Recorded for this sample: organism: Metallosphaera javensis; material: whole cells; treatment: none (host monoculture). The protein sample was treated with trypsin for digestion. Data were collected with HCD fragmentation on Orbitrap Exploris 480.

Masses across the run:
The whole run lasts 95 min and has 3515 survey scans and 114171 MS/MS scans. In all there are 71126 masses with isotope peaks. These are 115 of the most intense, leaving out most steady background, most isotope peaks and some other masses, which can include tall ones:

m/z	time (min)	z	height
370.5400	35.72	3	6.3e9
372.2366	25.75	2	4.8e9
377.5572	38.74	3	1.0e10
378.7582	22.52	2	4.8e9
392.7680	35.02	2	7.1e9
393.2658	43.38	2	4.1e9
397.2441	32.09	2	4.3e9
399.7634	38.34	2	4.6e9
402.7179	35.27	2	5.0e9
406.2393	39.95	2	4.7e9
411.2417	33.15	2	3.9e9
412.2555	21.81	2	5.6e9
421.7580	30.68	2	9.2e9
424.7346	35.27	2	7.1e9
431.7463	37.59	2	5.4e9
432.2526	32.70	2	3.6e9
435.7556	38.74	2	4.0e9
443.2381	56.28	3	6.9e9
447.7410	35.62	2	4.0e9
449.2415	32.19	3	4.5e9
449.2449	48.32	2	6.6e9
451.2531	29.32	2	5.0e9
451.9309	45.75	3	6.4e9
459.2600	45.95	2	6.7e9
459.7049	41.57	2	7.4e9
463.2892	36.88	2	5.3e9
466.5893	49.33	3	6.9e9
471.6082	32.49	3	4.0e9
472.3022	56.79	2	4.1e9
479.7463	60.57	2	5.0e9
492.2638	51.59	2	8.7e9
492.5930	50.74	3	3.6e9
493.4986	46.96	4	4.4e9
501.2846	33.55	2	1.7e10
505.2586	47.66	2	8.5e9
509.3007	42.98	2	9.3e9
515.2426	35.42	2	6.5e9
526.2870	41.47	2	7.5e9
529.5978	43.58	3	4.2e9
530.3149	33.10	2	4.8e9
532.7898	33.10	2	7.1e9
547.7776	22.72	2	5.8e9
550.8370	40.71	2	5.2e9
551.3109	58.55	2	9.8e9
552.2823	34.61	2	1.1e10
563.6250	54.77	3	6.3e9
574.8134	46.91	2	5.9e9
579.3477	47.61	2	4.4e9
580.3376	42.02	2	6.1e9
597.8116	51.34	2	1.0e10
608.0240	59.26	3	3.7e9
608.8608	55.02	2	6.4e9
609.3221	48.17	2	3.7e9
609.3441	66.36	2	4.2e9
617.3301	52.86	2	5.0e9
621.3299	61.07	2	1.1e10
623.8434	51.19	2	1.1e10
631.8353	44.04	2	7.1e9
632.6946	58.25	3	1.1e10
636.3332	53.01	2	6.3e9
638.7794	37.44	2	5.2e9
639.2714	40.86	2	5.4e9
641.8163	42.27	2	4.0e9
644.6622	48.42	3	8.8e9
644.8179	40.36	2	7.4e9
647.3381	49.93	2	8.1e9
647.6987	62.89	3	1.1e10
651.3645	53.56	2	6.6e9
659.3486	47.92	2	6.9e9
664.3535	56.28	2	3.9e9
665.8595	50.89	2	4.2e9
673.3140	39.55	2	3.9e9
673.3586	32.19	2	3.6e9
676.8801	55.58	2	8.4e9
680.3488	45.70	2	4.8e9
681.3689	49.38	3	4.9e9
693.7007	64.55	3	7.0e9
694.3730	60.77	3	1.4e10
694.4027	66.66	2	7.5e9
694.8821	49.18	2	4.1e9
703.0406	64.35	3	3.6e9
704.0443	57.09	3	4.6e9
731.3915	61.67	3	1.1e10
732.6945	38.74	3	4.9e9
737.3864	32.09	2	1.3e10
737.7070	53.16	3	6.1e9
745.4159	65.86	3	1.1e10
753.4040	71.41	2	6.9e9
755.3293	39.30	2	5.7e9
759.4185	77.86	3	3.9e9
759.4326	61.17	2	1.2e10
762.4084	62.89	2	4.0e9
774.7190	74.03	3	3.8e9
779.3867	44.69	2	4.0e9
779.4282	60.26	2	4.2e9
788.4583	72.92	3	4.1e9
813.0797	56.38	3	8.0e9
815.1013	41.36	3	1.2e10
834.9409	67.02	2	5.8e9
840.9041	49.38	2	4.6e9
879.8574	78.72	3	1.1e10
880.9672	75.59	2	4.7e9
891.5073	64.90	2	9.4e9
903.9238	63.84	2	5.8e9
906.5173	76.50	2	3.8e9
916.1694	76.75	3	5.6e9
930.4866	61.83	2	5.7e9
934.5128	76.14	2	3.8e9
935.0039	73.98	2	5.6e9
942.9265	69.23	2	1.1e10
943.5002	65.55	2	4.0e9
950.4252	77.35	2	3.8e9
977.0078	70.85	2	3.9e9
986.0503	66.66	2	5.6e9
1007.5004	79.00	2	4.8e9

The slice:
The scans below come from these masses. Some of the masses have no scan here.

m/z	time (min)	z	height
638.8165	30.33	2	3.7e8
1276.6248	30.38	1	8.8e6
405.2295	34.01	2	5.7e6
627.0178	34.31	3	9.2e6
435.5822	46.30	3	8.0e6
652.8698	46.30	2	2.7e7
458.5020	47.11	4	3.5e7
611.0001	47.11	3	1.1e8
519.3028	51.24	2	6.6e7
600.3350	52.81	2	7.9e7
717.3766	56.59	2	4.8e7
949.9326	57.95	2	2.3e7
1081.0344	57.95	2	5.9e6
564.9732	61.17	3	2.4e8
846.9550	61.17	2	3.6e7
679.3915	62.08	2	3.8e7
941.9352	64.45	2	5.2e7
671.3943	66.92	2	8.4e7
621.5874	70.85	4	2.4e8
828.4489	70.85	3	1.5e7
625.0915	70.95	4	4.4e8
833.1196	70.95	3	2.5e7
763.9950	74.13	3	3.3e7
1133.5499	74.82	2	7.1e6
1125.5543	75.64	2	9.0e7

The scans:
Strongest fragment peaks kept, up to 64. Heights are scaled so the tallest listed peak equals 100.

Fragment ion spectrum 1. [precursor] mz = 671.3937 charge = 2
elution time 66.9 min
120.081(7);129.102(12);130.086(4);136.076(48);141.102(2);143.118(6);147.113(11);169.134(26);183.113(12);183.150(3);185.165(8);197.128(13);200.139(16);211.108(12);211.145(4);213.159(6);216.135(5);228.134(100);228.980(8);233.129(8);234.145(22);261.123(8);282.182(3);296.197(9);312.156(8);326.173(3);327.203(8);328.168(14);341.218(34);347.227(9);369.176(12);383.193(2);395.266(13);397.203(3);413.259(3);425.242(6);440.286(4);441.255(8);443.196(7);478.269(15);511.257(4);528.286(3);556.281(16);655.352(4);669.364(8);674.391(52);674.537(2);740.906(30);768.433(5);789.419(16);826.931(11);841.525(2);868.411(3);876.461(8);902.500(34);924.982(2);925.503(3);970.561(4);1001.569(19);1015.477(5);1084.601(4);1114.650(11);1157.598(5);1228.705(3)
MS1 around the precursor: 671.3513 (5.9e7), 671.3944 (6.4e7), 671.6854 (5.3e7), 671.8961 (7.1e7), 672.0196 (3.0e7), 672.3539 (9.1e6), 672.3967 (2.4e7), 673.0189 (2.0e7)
Match: INLVLDPVMISK
Certainty: confident
Interpreted peaks:
* 147.113 = y1
* 234.145 = y2
* 347.227 = y3
* 478.269 = y4
* 674.391 = y6
* 789.419 = y7
* 902.500 = y8
* 1001.569 = y9
* 1114.650 = y10
* 1228.705 = y11
* 228.134 = b2
* 341.218 = b3
* 440.286 = b4
* 129.102 = y1-H2O
* 130.086 = y1-NH3
* 216.135 = y2-H2O
* 211.108 = b2-NH3
* 200.139 = a2
* 169.134 = int. PV-CO
* 185.165 = int. LV-CO
* 197.128 = int. PV
* 213.159 = int. LV
* 312.156 = int. DPV
* 326.173 = int. LDP
* 327.203 = int. NLV
* 328.168 = int. PVM
* 425.242 = int. VLDP
* 441.255 = int. PVMI
* 443.196 = int. DPVM
* 528.286 = int. PVMIS

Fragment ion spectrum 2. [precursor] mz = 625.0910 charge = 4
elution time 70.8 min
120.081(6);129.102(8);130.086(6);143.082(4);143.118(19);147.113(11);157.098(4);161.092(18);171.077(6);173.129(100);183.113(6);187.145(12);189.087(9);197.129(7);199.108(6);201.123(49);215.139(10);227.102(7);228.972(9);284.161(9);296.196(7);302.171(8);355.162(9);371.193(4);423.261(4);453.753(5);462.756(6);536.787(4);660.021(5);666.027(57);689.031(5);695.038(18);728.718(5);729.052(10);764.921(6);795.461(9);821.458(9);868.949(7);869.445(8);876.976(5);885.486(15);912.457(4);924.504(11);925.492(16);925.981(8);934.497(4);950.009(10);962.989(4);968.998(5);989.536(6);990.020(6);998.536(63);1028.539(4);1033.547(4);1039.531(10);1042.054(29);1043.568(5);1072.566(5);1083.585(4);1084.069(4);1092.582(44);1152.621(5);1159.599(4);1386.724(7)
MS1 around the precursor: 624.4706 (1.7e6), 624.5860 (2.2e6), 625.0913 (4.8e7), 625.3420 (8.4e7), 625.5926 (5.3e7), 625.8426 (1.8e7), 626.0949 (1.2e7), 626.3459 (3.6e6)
Match: ISITSPEQIK[+14.0157]SFLDEETK[+14.0157]YLK
Certainty: leaning
Runners-up: ISITSPEQIK[+14.0157]SFLDEE[+14.0157]TKYLK [doubtful]
The site of the modification is ambiguous.
Interpreted peaks (first sequence):
* 147.113 = y1
* 423.261 = y3
* 795.461 = y6
* 924.504 = y7
* 462.756 = y7 2+
* 1039.531 = y8
* 1152.621 = y9
* 1386.724 = y11
* 764.921 = y12 2+
* 821.458 = y13 2+
* 885.486 = y14 2+
* 950.009 = y15 2+
* 998.536 = y16 2+
* 666.027 = y16 3+
* 1042.054 = y17 2+
* 695.038 = y17 3+
* 1092.582 = y18 2+
* 728.718 = y18 3+
* 201.123 = b2
* 129.102 = y1-H2O
* 130.086 = y1-NH3
* 453.753 = y7-H2O 2+
* 876.976 = y14-NH3 2+
* 989.536 = y16-H2O 2+
* 990.020 = y16-NH3 2+
* 1033.547 = y17-NH3 2+
* 1084.069 = y18-NH3 2+
* 183.113 = b2-H2O
* 296.196 = b3-H2O
* 173.129 = a2
* 161.092 = int. TS-CO
* 171.077 = int. TS-H2O
* 187.145 = int. IT-CO
* 189.087 = int. TS
* 197.129 = int. IT-H2O
* 199.108 = int. PE-CO
* 215.139 = int. IT
* 227.102 = int. PE
* 284.161 = int. SIT-H2O
* 302.171 = int. SIT
* 355.162 = int. PEQ
* 371.193 = int. EQI
* 120.081 = imm(F)
* 729.052 = y18 3+ isotope

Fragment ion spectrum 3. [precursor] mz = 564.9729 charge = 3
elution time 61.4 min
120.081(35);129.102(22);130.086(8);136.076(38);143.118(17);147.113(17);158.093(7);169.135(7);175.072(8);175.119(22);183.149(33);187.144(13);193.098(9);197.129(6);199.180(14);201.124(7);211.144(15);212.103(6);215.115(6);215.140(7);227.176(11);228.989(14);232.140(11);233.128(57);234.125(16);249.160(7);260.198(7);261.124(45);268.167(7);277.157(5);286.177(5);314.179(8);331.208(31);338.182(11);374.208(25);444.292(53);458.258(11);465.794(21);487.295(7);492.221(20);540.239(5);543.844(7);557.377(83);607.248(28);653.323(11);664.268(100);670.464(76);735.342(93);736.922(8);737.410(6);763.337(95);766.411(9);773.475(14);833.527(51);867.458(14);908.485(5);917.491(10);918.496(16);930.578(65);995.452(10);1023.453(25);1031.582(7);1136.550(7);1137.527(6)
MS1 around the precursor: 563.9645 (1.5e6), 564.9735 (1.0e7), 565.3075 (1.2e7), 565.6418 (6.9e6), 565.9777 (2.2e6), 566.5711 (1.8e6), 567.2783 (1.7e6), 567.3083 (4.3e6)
Match: no reliable match

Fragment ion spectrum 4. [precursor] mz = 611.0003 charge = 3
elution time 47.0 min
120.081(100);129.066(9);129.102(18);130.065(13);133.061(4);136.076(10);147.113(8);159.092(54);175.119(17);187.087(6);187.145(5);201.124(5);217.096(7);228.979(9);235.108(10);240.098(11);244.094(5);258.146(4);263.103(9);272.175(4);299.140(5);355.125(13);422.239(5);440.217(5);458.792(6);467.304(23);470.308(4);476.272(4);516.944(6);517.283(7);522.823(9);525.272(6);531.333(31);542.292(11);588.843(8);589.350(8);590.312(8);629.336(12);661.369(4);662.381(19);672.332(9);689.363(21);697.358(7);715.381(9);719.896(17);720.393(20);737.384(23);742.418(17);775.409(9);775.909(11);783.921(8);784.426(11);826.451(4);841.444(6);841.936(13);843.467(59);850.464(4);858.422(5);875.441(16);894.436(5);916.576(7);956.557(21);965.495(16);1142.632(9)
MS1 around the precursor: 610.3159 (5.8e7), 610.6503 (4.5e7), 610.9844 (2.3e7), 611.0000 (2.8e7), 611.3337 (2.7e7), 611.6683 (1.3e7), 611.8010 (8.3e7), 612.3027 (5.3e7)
Match: KEGNLFWITLNRPDK
Certainty: confident
Interpreted peaks:
* 147.113 = y1
* 629.336 = y5
* 742.418 = y6
* 843.467 = y7
* 422.239 = y7 2+
* 956.557 = y8
* 1142.632 = y9
* 258.146 = b2
* 542.292 = b5
* 689.363 = b6
* 875.441 = b7
* 129.102 = y1-H2O
* 826.451 = y7-NH3
* 525.272 = b5-NH3
* 672.332 = b6-NH3
* 858.422 = b7-NH3
* 661.369 = a6
* 120.081 = imm(F)
* 159.092 = imm(W)

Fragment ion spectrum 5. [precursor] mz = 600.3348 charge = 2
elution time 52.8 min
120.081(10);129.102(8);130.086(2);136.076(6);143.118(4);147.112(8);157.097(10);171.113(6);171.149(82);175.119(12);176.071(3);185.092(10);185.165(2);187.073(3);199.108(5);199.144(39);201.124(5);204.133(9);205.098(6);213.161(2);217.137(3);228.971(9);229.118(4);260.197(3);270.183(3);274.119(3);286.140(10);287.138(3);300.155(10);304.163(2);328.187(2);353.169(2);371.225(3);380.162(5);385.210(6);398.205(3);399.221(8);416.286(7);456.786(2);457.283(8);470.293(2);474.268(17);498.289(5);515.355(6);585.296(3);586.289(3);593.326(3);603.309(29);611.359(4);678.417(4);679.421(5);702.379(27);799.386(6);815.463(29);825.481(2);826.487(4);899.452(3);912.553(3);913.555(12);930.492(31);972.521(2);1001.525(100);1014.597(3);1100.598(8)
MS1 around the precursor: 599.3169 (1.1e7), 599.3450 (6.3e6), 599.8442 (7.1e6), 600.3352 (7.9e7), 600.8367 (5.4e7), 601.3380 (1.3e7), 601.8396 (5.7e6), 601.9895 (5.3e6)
Match: VVADLVEGLER
Certainty: confident
Interpreted peaks:
* 175.119 = y1
* 304.163 = y2
* 474.268 = y4
* 603.309 = y5
* 702.379 = y6
* 815.463 = y7
* 930.492 = y8
* 1001.525 = y9
* 1100.598 = y10
* 199.144 = b2
* 270.183 = b3
* 385.210 = b4
* 498.289 = b5
* 287.138 = y2-NH3
* 585.296 = y5-H2O
* 586.289 = y5-NH3
* 171.149 = a2
* 143.118 = int. VA-CO
* 171.113 = int. VA
* 185.165 = int. LV-CO
* 187.073 = int. AD
* 201.124 = int. DL-CO
* 213.161 = int. LV
* 229.118 = int. DL
* 286.140 = int. VAD
* 300.155 = int. ADL
* 328.187 = int. DLV
* 399.221 = int. VADL

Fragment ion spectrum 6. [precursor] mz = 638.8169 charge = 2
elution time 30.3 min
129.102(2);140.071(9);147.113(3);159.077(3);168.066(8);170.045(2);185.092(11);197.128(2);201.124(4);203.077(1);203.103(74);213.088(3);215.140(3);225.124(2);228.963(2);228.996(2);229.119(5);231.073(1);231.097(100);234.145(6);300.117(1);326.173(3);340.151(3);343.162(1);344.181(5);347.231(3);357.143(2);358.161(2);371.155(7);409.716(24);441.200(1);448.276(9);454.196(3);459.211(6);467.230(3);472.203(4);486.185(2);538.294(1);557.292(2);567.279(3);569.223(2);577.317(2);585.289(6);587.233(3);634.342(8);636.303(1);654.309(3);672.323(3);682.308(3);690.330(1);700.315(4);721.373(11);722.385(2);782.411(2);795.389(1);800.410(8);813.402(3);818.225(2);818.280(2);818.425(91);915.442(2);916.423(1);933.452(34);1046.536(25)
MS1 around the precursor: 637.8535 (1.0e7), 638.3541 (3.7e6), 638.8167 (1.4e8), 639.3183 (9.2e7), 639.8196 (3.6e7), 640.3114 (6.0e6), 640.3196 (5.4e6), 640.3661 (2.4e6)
Match: TEIDPSGETLSK
Certainty: confident
Interpreted peaks:
* 147.113 = y1
* 234.145 = y2
* 347.231 = y3
* 448.276 = y4
* 577.317 = y5
* 634.342 = y6
* 721.373 = y7
* 818.425 = y8
* 409.716 = y8 2+
* 933.452 = y9
* 467.230 = y9 2+
* 1046.536 = y10
* 231.097 = b2
* 344.181 = b3
* 459.211 = b4
* 700.315 = b7
* 129.102 = y1-H2O
* 800.410 = y8-H2O
* 915.442 = y9-H2O
* 916.423 = y9-NH3
* 213.088 = b2-H2O
* 326.173 = b3-H2O
* 441.200 = b4-H2O
* 682.308 = b7-H2O
* 203.103 = a2
* 672.323 = a7
* 185.092 = int. PS
* 197.128 = int. TL-H2O
* 201.124 = int. LS
* 215.140 = int. TL
* 229.119 = int. ID
* 300.117 = int. DPS
* 340.151 = int. EID-H2O
* 357.143 = int. DPSG
* 358.161 = int. EID
* 371.155 = int. PSGE
* 472.203 = int. PSGET
* 585.289 = int. PSGETL

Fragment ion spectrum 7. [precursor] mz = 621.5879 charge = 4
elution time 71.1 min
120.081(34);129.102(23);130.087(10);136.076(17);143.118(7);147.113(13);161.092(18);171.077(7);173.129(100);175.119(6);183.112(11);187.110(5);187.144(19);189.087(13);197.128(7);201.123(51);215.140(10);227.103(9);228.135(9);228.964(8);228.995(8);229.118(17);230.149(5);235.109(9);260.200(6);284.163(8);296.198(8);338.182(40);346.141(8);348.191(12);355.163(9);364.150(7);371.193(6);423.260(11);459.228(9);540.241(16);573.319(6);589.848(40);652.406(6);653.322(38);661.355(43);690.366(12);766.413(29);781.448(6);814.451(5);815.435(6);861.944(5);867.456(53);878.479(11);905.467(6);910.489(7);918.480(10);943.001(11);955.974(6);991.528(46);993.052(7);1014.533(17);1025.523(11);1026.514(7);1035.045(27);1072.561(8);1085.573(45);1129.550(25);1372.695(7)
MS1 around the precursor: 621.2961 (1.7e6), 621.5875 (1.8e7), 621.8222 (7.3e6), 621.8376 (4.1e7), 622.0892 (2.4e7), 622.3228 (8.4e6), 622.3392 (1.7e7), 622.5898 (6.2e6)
Match: ISITSPEQIK[+14.0157]SFLDEETKYLK
Certainty: fairly confident
Interpreted peaks:
* 147.113 = y1
* 260.200 = y2
* 423.260 = y3
* 652.406 = y5
* 781.448 = y6
* 910.489 = y7
* 1025.523 = y8
* 1372.695 = y11
* 814.451 = y13 2+
* 878.479 = y14 2+
* 943.001 = y15 2+
* 991.528 = y16 2+
* 661.355 = y16 3+
* 1035.045 = y17 2+
* 690.366 = y17 3+
* 1085.573 = y18 2+
* 201.123 = b2
* 129.102 = y1-H2O
* 130.087 = y1-NH3
* 183.112 = b2-H2O
* 296.198 = b3-H2O
* 173.129 = a2
* 161.092 = int. TS-CO
* 171.077 = int. TS-H2O
* 187.144 = int. IT-CO
* 189.087 = int. TS
* 197.128 = int. IT-H2O
* 215.140 = int. IT
* 227.103 = int. PE
* 229.118 = int. LD
* 230.149 = int. K[+14.0157]S
* 235.109 = int. SF
* 348.191 = int. SFL
* 355.163 = int. PEQ
* 371.193 = int. EQI
* 120.081 = imm(F)
* 136.076 = imm(Y)

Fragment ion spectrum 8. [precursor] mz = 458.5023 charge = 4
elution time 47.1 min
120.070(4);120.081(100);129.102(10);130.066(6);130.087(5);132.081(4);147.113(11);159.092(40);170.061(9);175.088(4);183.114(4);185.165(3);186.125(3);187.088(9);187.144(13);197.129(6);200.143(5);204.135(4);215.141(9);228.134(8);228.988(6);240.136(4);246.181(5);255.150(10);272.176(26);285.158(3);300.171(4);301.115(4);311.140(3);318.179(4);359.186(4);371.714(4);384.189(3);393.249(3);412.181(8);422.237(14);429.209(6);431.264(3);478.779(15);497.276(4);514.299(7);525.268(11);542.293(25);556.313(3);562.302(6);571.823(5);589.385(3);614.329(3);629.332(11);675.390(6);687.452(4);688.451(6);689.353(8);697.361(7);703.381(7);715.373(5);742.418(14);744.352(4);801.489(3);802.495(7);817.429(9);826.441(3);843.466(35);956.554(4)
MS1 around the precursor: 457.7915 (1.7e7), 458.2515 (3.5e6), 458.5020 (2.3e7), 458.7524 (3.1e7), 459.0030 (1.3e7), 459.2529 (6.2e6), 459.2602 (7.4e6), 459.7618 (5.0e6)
Same neutral mass as scan 4, at another charge and at about the same time. Recurring here: that scan's b5, b6, y1, y5, y6, y7, y7 2+ and y8.
Match: KEGNLFWITLNRPDK
Certainty: confident
Interpreted peaks:
* 147.113 = y1
* 359.186 = y3
* 629.332 = y5
* 742.418 = y6
* 371.714 = y6 2+
* 843.466 = y7
* 422.237 = y7 2+
* 956.554 = y8
* 478.779 = y8 2+
* 571.823 = y9 2+
* 429.209 = b4
* 542.293 = b5
* 689.353 = b6
* 562.302 = b14 3+
* 129.102 = y1-H2O
* 130.087 = y1-NH3
* 497.276 = y4-H2O
* 826.441 = y7-NH3
* 240.136 = b2-H2O
* 412.181 = b4-NH3
* 525.268 = b5-NH3
* 514.299 = a5
* 187.144 = int. IT-CO
* 197.129 = int. IT-H2O
* 215.141 = int. IT
* 228.134 = int. NL
* 272.176 = int. WI-CO
* 300.171 = int. WI
* 301.115 = int. EGN
* 120.081 = imm(F)
* 159.092 = imm(W)

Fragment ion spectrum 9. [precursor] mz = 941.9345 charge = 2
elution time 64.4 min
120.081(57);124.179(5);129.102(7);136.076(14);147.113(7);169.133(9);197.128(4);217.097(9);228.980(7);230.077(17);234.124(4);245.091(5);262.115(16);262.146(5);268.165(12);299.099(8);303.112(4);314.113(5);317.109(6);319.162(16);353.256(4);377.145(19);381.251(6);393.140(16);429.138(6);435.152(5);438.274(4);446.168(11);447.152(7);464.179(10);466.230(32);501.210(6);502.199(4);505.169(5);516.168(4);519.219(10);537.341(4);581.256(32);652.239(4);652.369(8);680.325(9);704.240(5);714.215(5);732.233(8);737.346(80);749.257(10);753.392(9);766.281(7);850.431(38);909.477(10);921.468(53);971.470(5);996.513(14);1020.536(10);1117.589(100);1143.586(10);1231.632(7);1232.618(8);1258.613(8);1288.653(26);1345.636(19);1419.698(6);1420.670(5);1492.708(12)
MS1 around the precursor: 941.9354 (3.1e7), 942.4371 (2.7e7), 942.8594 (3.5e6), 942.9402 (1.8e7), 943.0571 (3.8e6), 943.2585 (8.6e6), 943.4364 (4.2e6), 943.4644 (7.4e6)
Match: FNDSMGNPVAIGVDFGDK
Certainty: confident
Interpreted peaks:
* 147.113 = y1
* 319.162 = y3
* 466.230 = y4
* 581.256 = y5
* 680.325 = y6
* 737.346 = y7
* 850.431 = y8
* 921.468 = y9
* 1020.536 = y10
* 1117.589 = y11
* 1231.632 = y12
* 1288.653 = y13
* 1419.698 = y14
* 262.115 = b2
* 377.145 = b3
* 464.179 = b4
* 652.239 = b6
* 766.281 = b7
* 129.102 = y1-H2O
* 245.091 = b2-NH3
* 446.168 = b4-H2O
* 447.152 = b4-NH3
* 749.257 = b7-NH3
* 234.124 = a2
* 169.133 = int. PV-CO
* 197.128 = int. PV
* 230.077 = int. ND
* 268.165 = int. PVA
* 299.099 = int. NDS-H2O
* 303.112 = int. MGN
* 317.109 = int. NDS
* 381.251 = int. PVAI
* 435.152 = int. DFGD
* 438.274 = int. PVAIG
* 537.341 = int. PVAIGV
* 120.081 = imm(F)

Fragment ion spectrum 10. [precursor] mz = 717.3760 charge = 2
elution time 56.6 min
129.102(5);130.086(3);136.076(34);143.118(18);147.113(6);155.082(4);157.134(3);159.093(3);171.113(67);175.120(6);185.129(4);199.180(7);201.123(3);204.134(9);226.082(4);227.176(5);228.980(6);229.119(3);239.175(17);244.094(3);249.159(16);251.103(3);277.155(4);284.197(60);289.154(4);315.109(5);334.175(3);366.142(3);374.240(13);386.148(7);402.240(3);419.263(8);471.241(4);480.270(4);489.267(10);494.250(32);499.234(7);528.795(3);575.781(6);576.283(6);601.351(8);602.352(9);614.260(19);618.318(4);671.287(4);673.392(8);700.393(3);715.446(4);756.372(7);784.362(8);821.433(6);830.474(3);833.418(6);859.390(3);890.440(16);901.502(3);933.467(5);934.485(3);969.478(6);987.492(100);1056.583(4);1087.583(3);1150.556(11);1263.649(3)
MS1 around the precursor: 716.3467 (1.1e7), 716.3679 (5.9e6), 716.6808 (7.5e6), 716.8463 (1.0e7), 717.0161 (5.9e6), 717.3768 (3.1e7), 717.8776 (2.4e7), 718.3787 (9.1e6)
Match: VALYPGC[+57.0215]ALDGLGK
Certainty: confident
Interpreted peaks:
* 147.113 = y1
* 204.134 = y2
* 374.240 = y4
* 489.267 = y5
* 602.352 = y6
* 673.392 = y7
* 833.418 = y8
* 890.440 = y9
* 987.492 = y10
* 494.250 = y10 2+
* 1150.556 = y11
* 575.781 = y11 2+
* 1263.649 = y12
* 171.113 = b2
* 284.197 = b3
* 129.102 = y1-H2O
* 130.086 = y1-NH3
* 969.478 = y10-H2O
* 143.118 = a2
* 155.082 = int. PG
* 157.134 = int. AL-CO
* 185.129 = int. AL
* 201.123 = int. LD-CO
* 229.119 = int. LD
* 249.159 = int. LY-CO
* 277.155 = int. LY
* 386.148 = int. PGC[+57.0215]A
* 499.234 = int. PGC[+57.0215]AL
* 614.260 = int. PGC[+57.0215]ALD
* 136.076 = imm(Y)
* 576.283 = y11 2+ isotope

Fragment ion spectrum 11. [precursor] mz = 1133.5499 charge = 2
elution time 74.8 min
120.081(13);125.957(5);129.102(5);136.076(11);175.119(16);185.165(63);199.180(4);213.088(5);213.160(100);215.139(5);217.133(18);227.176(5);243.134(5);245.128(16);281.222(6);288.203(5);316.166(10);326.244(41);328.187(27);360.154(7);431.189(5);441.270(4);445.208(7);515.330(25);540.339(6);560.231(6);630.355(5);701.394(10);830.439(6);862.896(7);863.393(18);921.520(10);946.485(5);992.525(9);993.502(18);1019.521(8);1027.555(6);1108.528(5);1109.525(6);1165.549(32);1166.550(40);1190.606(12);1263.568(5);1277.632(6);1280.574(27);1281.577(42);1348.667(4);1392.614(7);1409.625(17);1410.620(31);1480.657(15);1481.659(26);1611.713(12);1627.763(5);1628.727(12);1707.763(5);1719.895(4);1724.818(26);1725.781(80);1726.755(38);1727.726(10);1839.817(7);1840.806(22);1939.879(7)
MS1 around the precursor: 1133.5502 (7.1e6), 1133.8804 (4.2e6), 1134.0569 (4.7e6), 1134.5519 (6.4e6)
Match: GM[+15.9949]NEVSETYIVYGVYDIVAK
Certainty: tentative
Interpreted peaks:
* 1027.555 = y9
* 1719.895 = y15
* 129.102 = y1-H2O
* 136.076 = imm(Y)

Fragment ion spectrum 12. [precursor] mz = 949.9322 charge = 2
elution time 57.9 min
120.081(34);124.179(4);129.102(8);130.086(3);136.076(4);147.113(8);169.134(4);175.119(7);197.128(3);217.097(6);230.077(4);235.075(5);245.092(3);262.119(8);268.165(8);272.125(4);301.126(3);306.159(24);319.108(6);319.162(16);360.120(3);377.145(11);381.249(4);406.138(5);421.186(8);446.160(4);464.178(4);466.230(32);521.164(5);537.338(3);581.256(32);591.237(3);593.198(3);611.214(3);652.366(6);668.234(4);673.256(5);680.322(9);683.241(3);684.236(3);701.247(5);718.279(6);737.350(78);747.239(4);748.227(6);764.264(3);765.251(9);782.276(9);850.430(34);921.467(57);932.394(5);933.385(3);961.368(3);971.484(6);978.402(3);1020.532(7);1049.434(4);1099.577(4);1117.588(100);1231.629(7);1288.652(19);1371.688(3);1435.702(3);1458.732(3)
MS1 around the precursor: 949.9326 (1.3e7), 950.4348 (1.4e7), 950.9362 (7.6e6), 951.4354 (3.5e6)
Compared with scan 9, the neutral mass is about 16.00 Da heavier. Recurring here: scan 9's y6, y7, y8, y9, y10, y11, y12 and y13. Moved by the same mass: scan 9's b6 to 668.234, b7 to 782.276, y14 to 1435.702.
Match: FNDSM[+15.9949]GNPVAIGVDFGDK
Certainty: confident
Interpreted peaks:
* 147.113 = y1
* 319.162 = y3
* 466.230 = y4
* 581.256 = y5
* 680.322 = y6
* 737.350 = y7
* 850.430 = y8
* 921.467 = y9
* 1020.532 = y10
* 1117.588 = y11
* 1231.629 = y12
* 1288.652 = y13
* 1435.702 = y14
* 262.119 = b2
* 377.145 = b3
* 464.178 = b4
* 611.214 = b5
* 668.234 = b6
* 782.276 = b7
* 978.402 = b9
* 1049.434 = b10
* 129.102 = y1-H2O
* 130.086 = y1-NH3
* 1099.577 = y11-H2O
* 1371.688 = y14-CH4SO
* 245.092 = b2-NH3
* 360.120 = b3-NH3
* 593.198 = b5-H2O
* 718.279 = b7-CH4SO
* 764.264 = b7-H2O
* 765.251 = b7-NH3
* 961.368 = b9-NH3
* 169.134 = int. PV-CO
* 197.128 = int. PV
* 230.077 = int. ND
* 235.075 = int. SM[+15.9949]
* 268.165 = int. PVA
* 272.125 = int. GVD
* 319.108 = int. M[+15.9949]GN
* 381.249 = int. PVAI
* 406.138 = int. SM[+15.9949]GN
* 537.338 = int. PVAIGV
* 120.081 = imm(F)

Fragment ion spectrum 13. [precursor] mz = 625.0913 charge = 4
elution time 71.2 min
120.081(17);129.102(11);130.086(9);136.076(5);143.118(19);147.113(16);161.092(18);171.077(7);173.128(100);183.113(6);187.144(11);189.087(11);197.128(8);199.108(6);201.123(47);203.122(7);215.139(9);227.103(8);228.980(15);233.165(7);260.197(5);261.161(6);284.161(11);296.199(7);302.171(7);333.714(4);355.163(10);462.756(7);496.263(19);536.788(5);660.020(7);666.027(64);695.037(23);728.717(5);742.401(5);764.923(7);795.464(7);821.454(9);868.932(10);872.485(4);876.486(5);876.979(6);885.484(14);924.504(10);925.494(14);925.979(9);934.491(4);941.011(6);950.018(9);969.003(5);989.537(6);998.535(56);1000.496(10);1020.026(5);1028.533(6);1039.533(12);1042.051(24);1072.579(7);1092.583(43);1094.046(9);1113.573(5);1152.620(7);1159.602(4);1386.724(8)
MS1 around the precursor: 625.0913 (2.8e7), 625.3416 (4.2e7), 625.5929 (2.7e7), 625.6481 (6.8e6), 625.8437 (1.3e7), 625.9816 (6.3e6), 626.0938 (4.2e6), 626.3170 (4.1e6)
Against scan 7, this peptide measures about 14.01 Da heavier. Recurring here: scan 7's b2, y1 and y2. Moved by the same mass, divided by the ion's charge: that scan's y6 to 795.464, y7 to 924.504, y8 to 1039.533, y11 to 1386.724, y13 2+ to 821.454.
Match: ISITSPEQIK[+14.0157]SFLDEETK[+14.0157]YLK
Certainty: leaning
Runners-up: ISITSPEQIK[+14.0157]SFLDEE[+14.0157]TKYLK [doubtful]
The site of the modification is ambiguous.
Interpreted peaks (first sequence):
* 147.113 = y1
* 260.197 = y2
* 333.714 = y5 2+
* 795.464 = y6
* 924.504 = y7
* 462.756 = y7 2+
* 1039.533 = y8
* 1152.620 = y9
* 1386.724 = y11
* 764.923 = y12 2+
* 821.454 = y13 2+
* 885.484 = y14 2+
* 950.018 = y15 2+
* 998.535 = y16 2+
* 666.027 = y16 3+
* 1042.051 = y17 2+
* 695.037 = y17 3+
* 1092.583 = y18 2+
* 728.717 = y18 3+
* 201.123 = b2
* 129.102 = y1-H2O
* 130.086 = y1-NH3
* 876.486 = y14-H2O 2+
* 876.979 = y14-NH3 2+
* 941.011 = y15-H2O 2+
* 989.537 = y16-H2O 2+
* 183.113 = b2-H2O
* 296.199 = b3-H2O
* 173.128 = a2
* 161.092 = int. TS-CO
* 171.077 = int. TS-H2O
* 187.144 = int. IT-CO
* 189.087 = int. TS
* 197.128 = int. IT-H2O
* 199.108 = int. PE-CO
* 215.139 = int. IT
* 227.103 = int. PE
* 233.165 = int. FL-CO
* 261.161 = int. FL
* 284.161 = int. SIT-H2O
* 302.171 = int. SIT
* 355.163 = int. PEQ
* 120.081 = imm(F)
* 136.076 = imm(Y)

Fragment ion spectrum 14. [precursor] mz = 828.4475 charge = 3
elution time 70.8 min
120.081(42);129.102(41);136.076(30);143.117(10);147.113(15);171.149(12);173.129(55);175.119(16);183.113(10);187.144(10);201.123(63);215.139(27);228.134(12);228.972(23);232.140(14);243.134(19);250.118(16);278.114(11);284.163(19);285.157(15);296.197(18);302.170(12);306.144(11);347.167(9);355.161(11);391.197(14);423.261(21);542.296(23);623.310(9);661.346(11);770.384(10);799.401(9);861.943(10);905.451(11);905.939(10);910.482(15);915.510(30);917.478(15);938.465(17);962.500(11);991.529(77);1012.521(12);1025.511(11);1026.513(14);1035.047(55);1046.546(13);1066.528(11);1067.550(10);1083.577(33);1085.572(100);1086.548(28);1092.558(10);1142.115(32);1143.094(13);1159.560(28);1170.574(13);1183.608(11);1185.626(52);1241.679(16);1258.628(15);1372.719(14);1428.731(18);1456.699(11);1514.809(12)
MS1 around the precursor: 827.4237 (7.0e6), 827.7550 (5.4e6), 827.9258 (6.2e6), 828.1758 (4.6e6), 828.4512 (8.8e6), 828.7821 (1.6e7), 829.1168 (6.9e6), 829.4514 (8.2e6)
Same neutral mass as scan 7, in a different charge state and at about the same time. Recurring here: scan 7's y1, y3, y7, y8, y11, y16 2+, y17 2+ and y18 2+.
Match: ISITSPEQIK[+14.0157]SFLDEETKYLK
Certainty: fairly confident
Interpreted peaks:
* 147.113 = y1
* 423.261 = y3
* 910.482 = y7
* 1025.511 = y8
* 1372.719 = y11
* 1514.809 = y12
* 991.529 = y16 2+
* 1035.047 = y17 2+
* 1085.572 = y18 2+
* 1142.115 = y19 2+
* 1185.626 = y20 2+
* 201.123 = b2
* 129.102 = y1-H2O
* 183.113 = b2-H2O
* 296.197 = b3-H2O
* 173.129 = a2
* 187.144 = int. IT-CO
* 215.139 = int. IT
* 284.163 = int. SIT-H2O
* 302.170 = int. SIT
* 355.161 = int. PEQ
* 120.081 = imm(F)
* 136.076 = imm(Y)
* 1026.513 = y8 isotope

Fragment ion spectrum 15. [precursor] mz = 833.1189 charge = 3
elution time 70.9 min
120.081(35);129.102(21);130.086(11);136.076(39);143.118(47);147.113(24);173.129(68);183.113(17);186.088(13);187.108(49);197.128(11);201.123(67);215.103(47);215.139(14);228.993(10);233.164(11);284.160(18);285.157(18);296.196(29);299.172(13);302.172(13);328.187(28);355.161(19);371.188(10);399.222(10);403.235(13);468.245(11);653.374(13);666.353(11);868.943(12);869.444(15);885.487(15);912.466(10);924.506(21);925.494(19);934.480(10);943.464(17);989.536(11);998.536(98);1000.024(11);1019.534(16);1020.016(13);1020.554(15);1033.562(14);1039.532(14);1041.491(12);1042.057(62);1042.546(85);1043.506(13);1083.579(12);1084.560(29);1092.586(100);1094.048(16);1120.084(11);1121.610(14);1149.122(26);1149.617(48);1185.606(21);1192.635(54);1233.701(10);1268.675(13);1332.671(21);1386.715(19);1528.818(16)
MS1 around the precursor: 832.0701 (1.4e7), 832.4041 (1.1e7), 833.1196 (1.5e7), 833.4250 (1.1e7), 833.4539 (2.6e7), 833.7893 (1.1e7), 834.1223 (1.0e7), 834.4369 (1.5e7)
Compared with scan 7, the neutral mass is about 14.01 Da heavier. The peaks in common include that scan's b2 and y1. Moved by the same mass, divided by the ion's charge: scan 7's y7 to 924.506, y8 to 1039.532, y11 to 1386.715, y14 2+ to 885.487, y16 2+ to 998.536.
Match: ISITSPEQIK[+14.0157]SFLDEETK[+14.0157]YLK
Certainty: tentative
Runners-up: ISITSPEQIK[+14.0157]SFLDEE[+14.0157]TKYLK [doubtful]; ISITSPEQIK[+14.0157]SFLDE[+14.0157]ETKYLK [doubtful]
The site of the modification is ambiguous.
Interpreted peaks (first sequence):
* 147.113 = y1
* 924.506 = y7
* 1039.532 = y8
* 1386.715 = y11
* 1528.818 = y12
* 885.487 = y14 2+
* 998.536 = y16 2+
* 1042.057 = y17 2+
* 1092.586 = y18 2+
* 1149.122 = y19 2+
* 1192.635 = y20 2+
* 201.123 = b2
* 129.102 = y1-H2O
* 130.086 = y1-NH3
* 989.536 = y16-H2O 2+
* 1083.579 = y18-H2O 2+
* 183.113 = b2-H2O
* 296.196 = b3-H2O
* 173.129 = a2
* 197.128 = int. IT-H2O
* 215.139 = int. IT
* 284.160 = int. SIT-H2O
* 302.172 = int. SIT
* 355.161 = int. PEQ
* 399.222 = int. ITSP
* 468.245 = int. PEQI
* 120.081 = imm(F)
* 136.076 = imm(Y)
* 1149.617 = y19 2+ isotope

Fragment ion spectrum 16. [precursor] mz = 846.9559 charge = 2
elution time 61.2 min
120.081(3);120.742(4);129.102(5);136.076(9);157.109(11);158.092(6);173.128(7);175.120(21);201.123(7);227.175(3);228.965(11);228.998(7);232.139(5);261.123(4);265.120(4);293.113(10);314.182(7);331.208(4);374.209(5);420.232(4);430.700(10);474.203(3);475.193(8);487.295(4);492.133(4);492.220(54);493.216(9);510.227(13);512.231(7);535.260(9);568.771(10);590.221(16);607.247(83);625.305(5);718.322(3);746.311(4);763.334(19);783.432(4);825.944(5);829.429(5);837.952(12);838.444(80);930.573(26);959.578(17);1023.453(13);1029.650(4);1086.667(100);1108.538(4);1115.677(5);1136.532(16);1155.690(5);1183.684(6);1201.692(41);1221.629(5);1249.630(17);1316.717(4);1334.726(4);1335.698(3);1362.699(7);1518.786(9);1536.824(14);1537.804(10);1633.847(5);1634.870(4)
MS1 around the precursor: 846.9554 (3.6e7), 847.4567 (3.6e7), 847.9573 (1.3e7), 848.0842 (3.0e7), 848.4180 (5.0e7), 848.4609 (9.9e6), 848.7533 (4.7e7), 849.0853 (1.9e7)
Match: no peptide assigned

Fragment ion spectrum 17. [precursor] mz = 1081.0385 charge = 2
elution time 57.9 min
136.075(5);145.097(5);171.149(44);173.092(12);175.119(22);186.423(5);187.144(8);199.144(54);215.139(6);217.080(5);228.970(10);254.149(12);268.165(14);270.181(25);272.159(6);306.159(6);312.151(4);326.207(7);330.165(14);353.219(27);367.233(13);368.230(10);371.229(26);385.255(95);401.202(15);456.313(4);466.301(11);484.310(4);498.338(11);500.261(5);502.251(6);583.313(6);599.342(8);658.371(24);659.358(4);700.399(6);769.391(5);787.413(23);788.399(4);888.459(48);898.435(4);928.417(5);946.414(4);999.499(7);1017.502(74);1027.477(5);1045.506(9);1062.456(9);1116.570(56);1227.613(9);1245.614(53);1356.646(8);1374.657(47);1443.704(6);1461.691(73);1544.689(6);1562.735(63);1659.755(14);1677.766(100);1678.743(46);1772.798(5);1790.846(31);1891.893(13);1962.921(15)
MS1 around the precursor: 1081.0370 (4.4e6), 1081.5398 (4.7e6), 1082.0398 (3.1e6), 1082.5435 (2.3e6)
Match: VVATLDTSEEVETEC[+57.0215]IPIR
Certainty: confident
Interpreted peaks:
* 175.119 = y1
* 385.255 = y3
* 498.338 = y4
* 658.371 = y5
* 888.459 = y7
* 1017.502 = y8
* 1116.570 = y9
* 1245.614 = y10
* 1461.691 = y12
* 1562.735 = y13
* 1677.766 = y14
* 1790.846 = y15
* 1891.893 = y16
* 1962.921 = y17
* 199.144 = b2
* 270.181 = b3
* 371.229 = b4
* 484.310 = b5
* 599.342 = b6
* 787.413 = b8
* 1045.506 = b10
* 1374.657 = b13
* 368.230 = y3-NH3
* 999.499 = y8-H2O
* 1227.613 = y10-H2O
* 1659.755 = y14-H2O
* 353.219 = b4-H2O
* 466.301 = b5-H2O
* 1356.646 = b13-H2O
* 171.149 = a2
* 145.097 = int. AT-CO
* 173.092 = int. AT
* 187.144 = int. TL-CO
* 215.139 = int. TL
* 217.080 = int. DT
* 254.149 = int. VAT-H2O
* 272.159 = int. VAT
* 330.165 = int. TLD
* 401.202 = int. ATLD

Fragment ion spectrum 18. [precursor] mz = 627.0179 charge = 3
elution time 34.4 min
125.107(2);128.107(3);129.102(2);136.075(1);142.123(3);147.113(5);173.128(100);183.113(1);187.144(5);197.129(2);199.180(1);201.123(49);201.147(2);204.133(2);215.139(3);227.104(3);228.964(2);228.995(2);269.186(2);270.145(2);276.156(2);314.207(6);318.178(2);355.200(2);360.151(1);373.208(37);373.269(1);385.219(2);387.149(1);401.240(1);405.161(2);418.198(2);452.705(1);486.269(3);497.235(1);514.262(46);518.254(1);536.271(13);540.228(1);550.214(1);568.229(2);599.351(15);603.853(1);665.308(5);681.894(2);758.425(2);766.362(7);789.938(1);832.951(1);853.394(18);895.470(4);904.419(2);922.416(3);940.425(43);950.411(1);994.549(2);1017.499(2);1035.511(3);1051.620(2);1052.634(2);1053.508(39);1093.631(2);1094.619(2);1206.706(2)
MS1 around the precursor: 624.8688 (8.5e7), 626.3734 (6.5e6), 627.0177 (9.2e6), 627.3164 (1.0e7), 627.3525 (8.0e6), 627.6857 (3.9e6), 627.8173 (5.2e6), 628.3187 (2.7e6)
Match: not identified

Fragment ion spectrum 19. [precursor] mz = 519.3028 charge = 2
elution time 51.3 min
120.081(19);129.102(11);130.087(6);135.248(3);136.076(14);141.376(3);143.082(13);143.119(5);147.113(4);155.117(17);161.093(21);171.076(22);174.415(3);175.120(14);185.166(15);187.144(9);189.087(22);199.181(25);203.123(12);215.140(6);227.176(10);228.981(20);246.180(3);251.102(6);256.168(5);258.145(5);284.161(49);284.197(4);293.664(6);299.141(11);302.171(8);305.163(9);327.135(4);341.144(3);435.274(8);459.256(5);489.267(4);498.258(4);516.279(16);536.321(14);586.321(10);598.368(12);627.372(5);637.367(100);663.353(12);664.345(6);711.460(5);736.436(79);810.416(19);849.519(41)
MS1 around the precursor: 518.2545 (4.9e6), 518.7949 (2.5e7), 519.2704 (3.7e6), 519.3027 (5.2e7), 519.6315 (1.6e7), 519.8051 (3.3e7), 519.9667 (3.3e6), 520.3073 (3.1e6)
Match: STLVTTIFR
Certainty: confident
Interpreted peaks:
* 175.120 = y1
* 435.274 = y3
* 536.321 = y4
* 637.367 = y5
* 736.436 = y6
* 849.519 = y7
* 189.087 = b2
* 302.171 = b3
* 305.163 = y2-NH3
* 171.076 = b2-H2O
* 284.161 = b3-H2O
* 161.093 = a2
* 187.144 = int. TL-CO
* 215.140 = int. TL
* 120.081 = imm(F)

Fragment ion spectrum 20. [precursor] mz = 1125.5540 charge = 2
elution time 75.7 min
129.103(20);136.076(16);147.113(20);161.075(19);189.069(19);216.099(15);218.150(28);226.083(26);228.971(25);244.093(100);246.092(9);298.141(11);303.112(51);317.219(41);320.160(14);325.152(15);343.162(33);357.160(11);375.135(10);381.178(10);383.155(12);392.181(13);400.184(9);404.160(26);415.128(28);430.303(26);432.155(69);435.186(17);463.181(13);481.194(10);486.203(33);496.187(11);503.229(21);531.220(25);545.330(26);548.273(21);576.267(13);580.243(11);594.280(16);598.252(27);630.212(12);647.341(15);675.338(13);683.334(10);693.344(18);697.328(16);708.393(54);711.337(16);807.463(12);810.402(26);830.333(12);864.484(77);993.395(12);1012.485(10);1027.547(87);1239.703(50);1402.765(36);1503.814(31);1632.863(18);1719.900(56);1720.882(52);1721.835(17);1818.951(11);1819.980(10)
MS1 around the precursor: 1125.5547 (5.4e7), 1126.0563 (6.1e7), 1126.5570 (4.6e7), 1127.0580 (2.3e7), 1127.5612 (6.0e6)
Match: GMNEVSETYIVYGVYDIVAK
Certainty: confident
Interpreted peaks:
* 147.113 = y1
* 218.150 = y2
* 317.219 = y3
* 430.303 = y4
* 545.330 = y5
* 708.393 = y6
* 807.463 = y7
* 864.484 = y8
* 1027.547 = y9
* 1239.703 = y11
* 1402.765 = y12
* 1503.814 = y13
* 1632.863 = y14
* 1719.900 = y15
* 1818.951 = y16
* 189.069 = b2
* 303.112 = b3
* 432.155 = b4
* 531.220 = b5
* 129.103 = y1-H2O
* 415.128 = b4-NH3
* 830.333 = b8-H2O
* 993.395 = b9-H2O
* 161.075 = a2
* 404.160 = a4
* 503.229 = a5
* 216.099 = int. NE-CO
* 226.083 = int. NE-H2O
* 244.093 = int. NE
* 246.092 = int. MN
* 320.160 = int. VYG
* 325.152 = int. NEV-H2O
* 343.162 = int. NEV
* 375.135 = int. MNE
* 392.181 = int. YDI
* 435.186 = int. GVYD
* 481.194 = int. SETY
* 136.076 = imm(Y)

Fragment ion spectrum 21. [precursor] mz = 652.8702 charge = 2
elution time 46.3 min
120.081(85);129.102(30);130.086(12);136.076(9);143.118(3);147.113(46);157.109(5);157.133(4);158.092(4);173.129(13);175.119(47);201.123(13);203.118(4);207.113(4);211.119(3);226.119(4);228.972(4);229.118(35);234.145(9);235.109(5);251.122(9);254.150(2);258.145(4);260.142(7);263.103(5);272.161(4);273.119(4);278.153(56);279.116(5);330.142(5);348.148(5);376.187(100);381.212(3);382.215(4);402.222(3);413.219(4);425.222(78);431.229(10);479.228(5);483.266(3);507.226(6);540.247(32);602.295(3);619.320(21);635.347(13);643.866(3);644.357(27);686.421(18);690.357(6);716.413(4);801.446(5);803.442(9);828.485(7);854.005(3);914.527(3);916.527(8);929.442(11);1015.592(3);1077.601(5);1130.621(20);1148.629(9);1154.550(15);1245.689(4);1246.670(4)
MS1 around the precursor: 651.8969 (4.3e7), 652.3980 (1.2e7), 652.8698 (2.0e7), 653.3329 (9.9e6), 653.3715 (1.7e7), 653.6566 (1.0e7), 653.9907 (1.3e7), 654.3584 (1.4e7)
Match: RAYLN[+0.9840]AILVDR
Certainty: confident
Interpreted peaks:
* 175.119 = y1
* 686.421 = y6
* 801.446 = y7
* 914.527 = y8
* 1077.601 = y9
* 1148.629 = y10
* 619.320 = b5
* 690.357 = b6
* 803.442 = b7
* 402.222 = b7 2+
* 916.527 = b8
* 1015.592 = b9
* 1130.621 = b10
* 157.109 = y1-H2O
* 158.092 = y1-NH3
* 273.119 = y2-NH3
* 211.119 = b2-NH3
* 602.295 = b5-NH3
* 643.866 = precursor-H2O 2+
* 644.357 = precursor-NH3 2+
* 136.076 = imm(Y)

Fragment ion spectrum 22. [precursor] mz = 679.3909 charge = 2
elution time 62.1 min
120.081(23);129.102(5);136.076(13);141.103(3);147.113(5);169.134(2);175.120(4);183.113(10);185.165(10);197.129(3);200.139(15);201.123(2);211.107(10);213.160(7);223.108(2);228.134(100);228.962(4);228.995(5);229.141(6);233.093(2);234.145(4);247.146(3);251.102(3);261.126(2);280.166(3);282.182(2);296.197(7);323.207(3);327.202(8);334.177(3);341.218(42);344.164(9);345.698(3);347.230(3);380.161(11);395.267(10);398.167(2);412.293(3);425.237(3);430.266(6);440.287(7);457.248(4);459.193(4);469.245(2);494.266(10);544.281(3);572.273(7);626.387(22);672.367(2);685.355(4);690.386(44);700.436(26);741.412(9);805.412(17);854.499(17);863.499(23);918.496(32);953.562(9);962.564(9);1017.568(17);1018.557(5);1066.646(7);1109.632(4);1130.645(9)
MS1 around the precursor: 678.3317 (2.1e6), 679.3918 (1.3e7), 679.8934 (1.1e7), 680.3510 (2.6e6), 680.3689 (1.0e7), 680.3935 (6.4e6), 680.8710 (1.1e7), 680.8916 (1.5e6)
Relative to scan 1, the neutral mass is about 15.99 Da heavier. Recurring here: scan 1's b2, b3, b4, y1, y2 and y3. Moved by the same mass: that scan's y4 to 494.266, y6 to 690.386, y7 to 805.412, y8 to 918.496, y9 to 1017.568.
Match: INLVLDPVM[+15.9949]ISK
Certainty: confident
Interpreted peaks:
* 147.113 = y1
* 234.145 = y2
* 347.230 = y3
* 494.266 = y4
* 690.386 = y6
* 345.698 = y6 2+
* 805.412 = y7
* 918.496 = y8
* 1017.568 = y9
* 1130.645 = y10
* 228.134 = b2
* 341.218 = b3
* 440.287 = b4
* 129.102 = y1-H2O
* 430.266 = y4-CH4SO
* 626.387 = y6-CH4SO
* 741.412 = y7-CH4SO
* 854.499 = y8-CH4SO
* 953.562 = y9-CH4SO
* 1066.646 = y10-CH4SO
* 211.107 = b2-NH3
* 323.207 = b3-H2O
* 200.139 = a2
* 412.293 = a4
* 169.134 = int. PV-CO
* 183.113 = int. IS-H2O
* 185.165 = int. LV-CO
* 197.129 = int. PV
* 201.123 = int. IS
* 213.160 = int. LV
* 261.126 = int. M[+15.9949]I
* 327.202 = int. NLV
* 344.164 = int. PVM[+15.9949]
* 425.237 = int. VLDP
* 457.248 = int. PVM[+15.9949]I
* 459.193 = int. DPVM[+15.9949]
* 544.281 = int. PVM[+15.9949]IS

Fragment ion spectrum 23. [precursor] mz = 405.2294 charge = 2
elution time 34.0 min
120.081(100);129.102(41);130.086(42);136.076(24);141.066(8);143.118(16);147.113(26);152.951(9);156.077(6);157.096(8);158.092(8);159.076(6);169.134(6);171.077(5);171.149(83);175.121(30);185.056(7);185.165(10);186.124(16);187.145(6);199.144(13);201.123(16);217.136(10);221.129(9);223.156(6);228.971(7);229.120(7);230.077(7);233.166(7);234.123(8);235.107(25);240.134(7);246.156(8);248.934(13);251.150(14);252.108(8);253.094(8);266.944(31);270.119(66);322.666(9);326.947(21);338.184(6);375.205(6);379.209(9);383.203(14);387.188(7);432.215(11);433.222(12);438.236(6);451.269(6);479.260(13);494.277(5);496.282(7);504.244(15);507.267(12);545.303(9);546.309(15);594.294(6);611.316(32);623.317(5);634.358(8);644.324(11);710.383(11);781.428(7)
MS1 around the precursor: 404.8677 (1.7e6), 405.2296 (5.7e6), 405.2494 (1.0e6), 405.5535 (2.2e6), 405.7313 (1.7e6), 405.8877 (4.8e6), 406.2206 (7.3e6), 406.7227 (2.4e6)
Match: VVDILHN
Certainty: confident
Interpreted peaks:
* 270.119 = y2
* 383.203 = y3
* 496.282 = y4
* 611.316 = y5
* 710.383 = y6
* 199.144 = b2
* 252.108 = y2-H2O
* 253.094 = y2-NH3
* 479.260 = y4-NH3
* 240.134 = y4-NH3 2+
* 594.294 = y5-NH3
* 171.149 = a2

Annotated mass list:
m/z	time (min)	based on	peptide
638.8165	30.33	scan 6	TEIDPSGETLSK
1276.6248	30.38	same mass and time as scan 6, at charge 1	TEIDPSGETLSK
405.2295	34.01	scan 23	VVDILHN
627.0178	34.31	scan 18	unlabelled
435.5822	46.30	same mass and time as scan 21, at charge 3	RAYLN[+0.9840]AILVDR
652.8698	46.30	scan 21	RAYLN[+0.9840]AILVDR
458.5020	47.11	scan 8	KEGNLFWITLNRPDK
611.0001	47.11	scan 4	KEGNLFWITLNRPDK
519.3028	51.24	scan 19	STLVTTIFR
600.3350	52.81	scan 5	VVADLVEGLER
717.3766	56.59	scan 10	VALYPGC[+57.0215]ALDGLGK
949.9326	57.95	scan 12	FNDSM[+15.9949]GNPVAIGVDFGDK
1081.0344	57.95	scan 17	VVATLDTSEEVETEC[+57.0215]IPIR
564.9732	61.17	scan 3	unlabelled
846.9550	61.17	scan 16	unlabelled
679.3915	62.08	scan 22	INLVLDPVM[+15.9949]ISK
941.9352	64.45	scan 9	FNDSMGNPVAIGVDFGDK
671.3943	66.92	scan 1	INLVLDPVMISK
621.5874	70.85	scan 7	ISITSPEQIK[+14.0157]SFLDEETKYLK
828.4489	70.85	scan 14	ISITSPEQIK[+14.0157]SFLDEETKYLK
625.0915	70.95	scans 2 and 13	ISITSPEQIK[+14.0157]SFLDEETK[+14.0157]YLK (site uncertain)
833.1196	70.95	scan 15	ISITSPEQIK[+14.0157]SFLDEETK[+14.0157]YLK (site uncertain)
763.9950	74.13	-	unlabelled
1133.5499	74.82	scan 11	GM[+15.9949]NEVSETYIVYGVYDIVAK (uncertain)
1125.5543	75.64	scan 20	GMNEVSETYIVYGVYDIVAK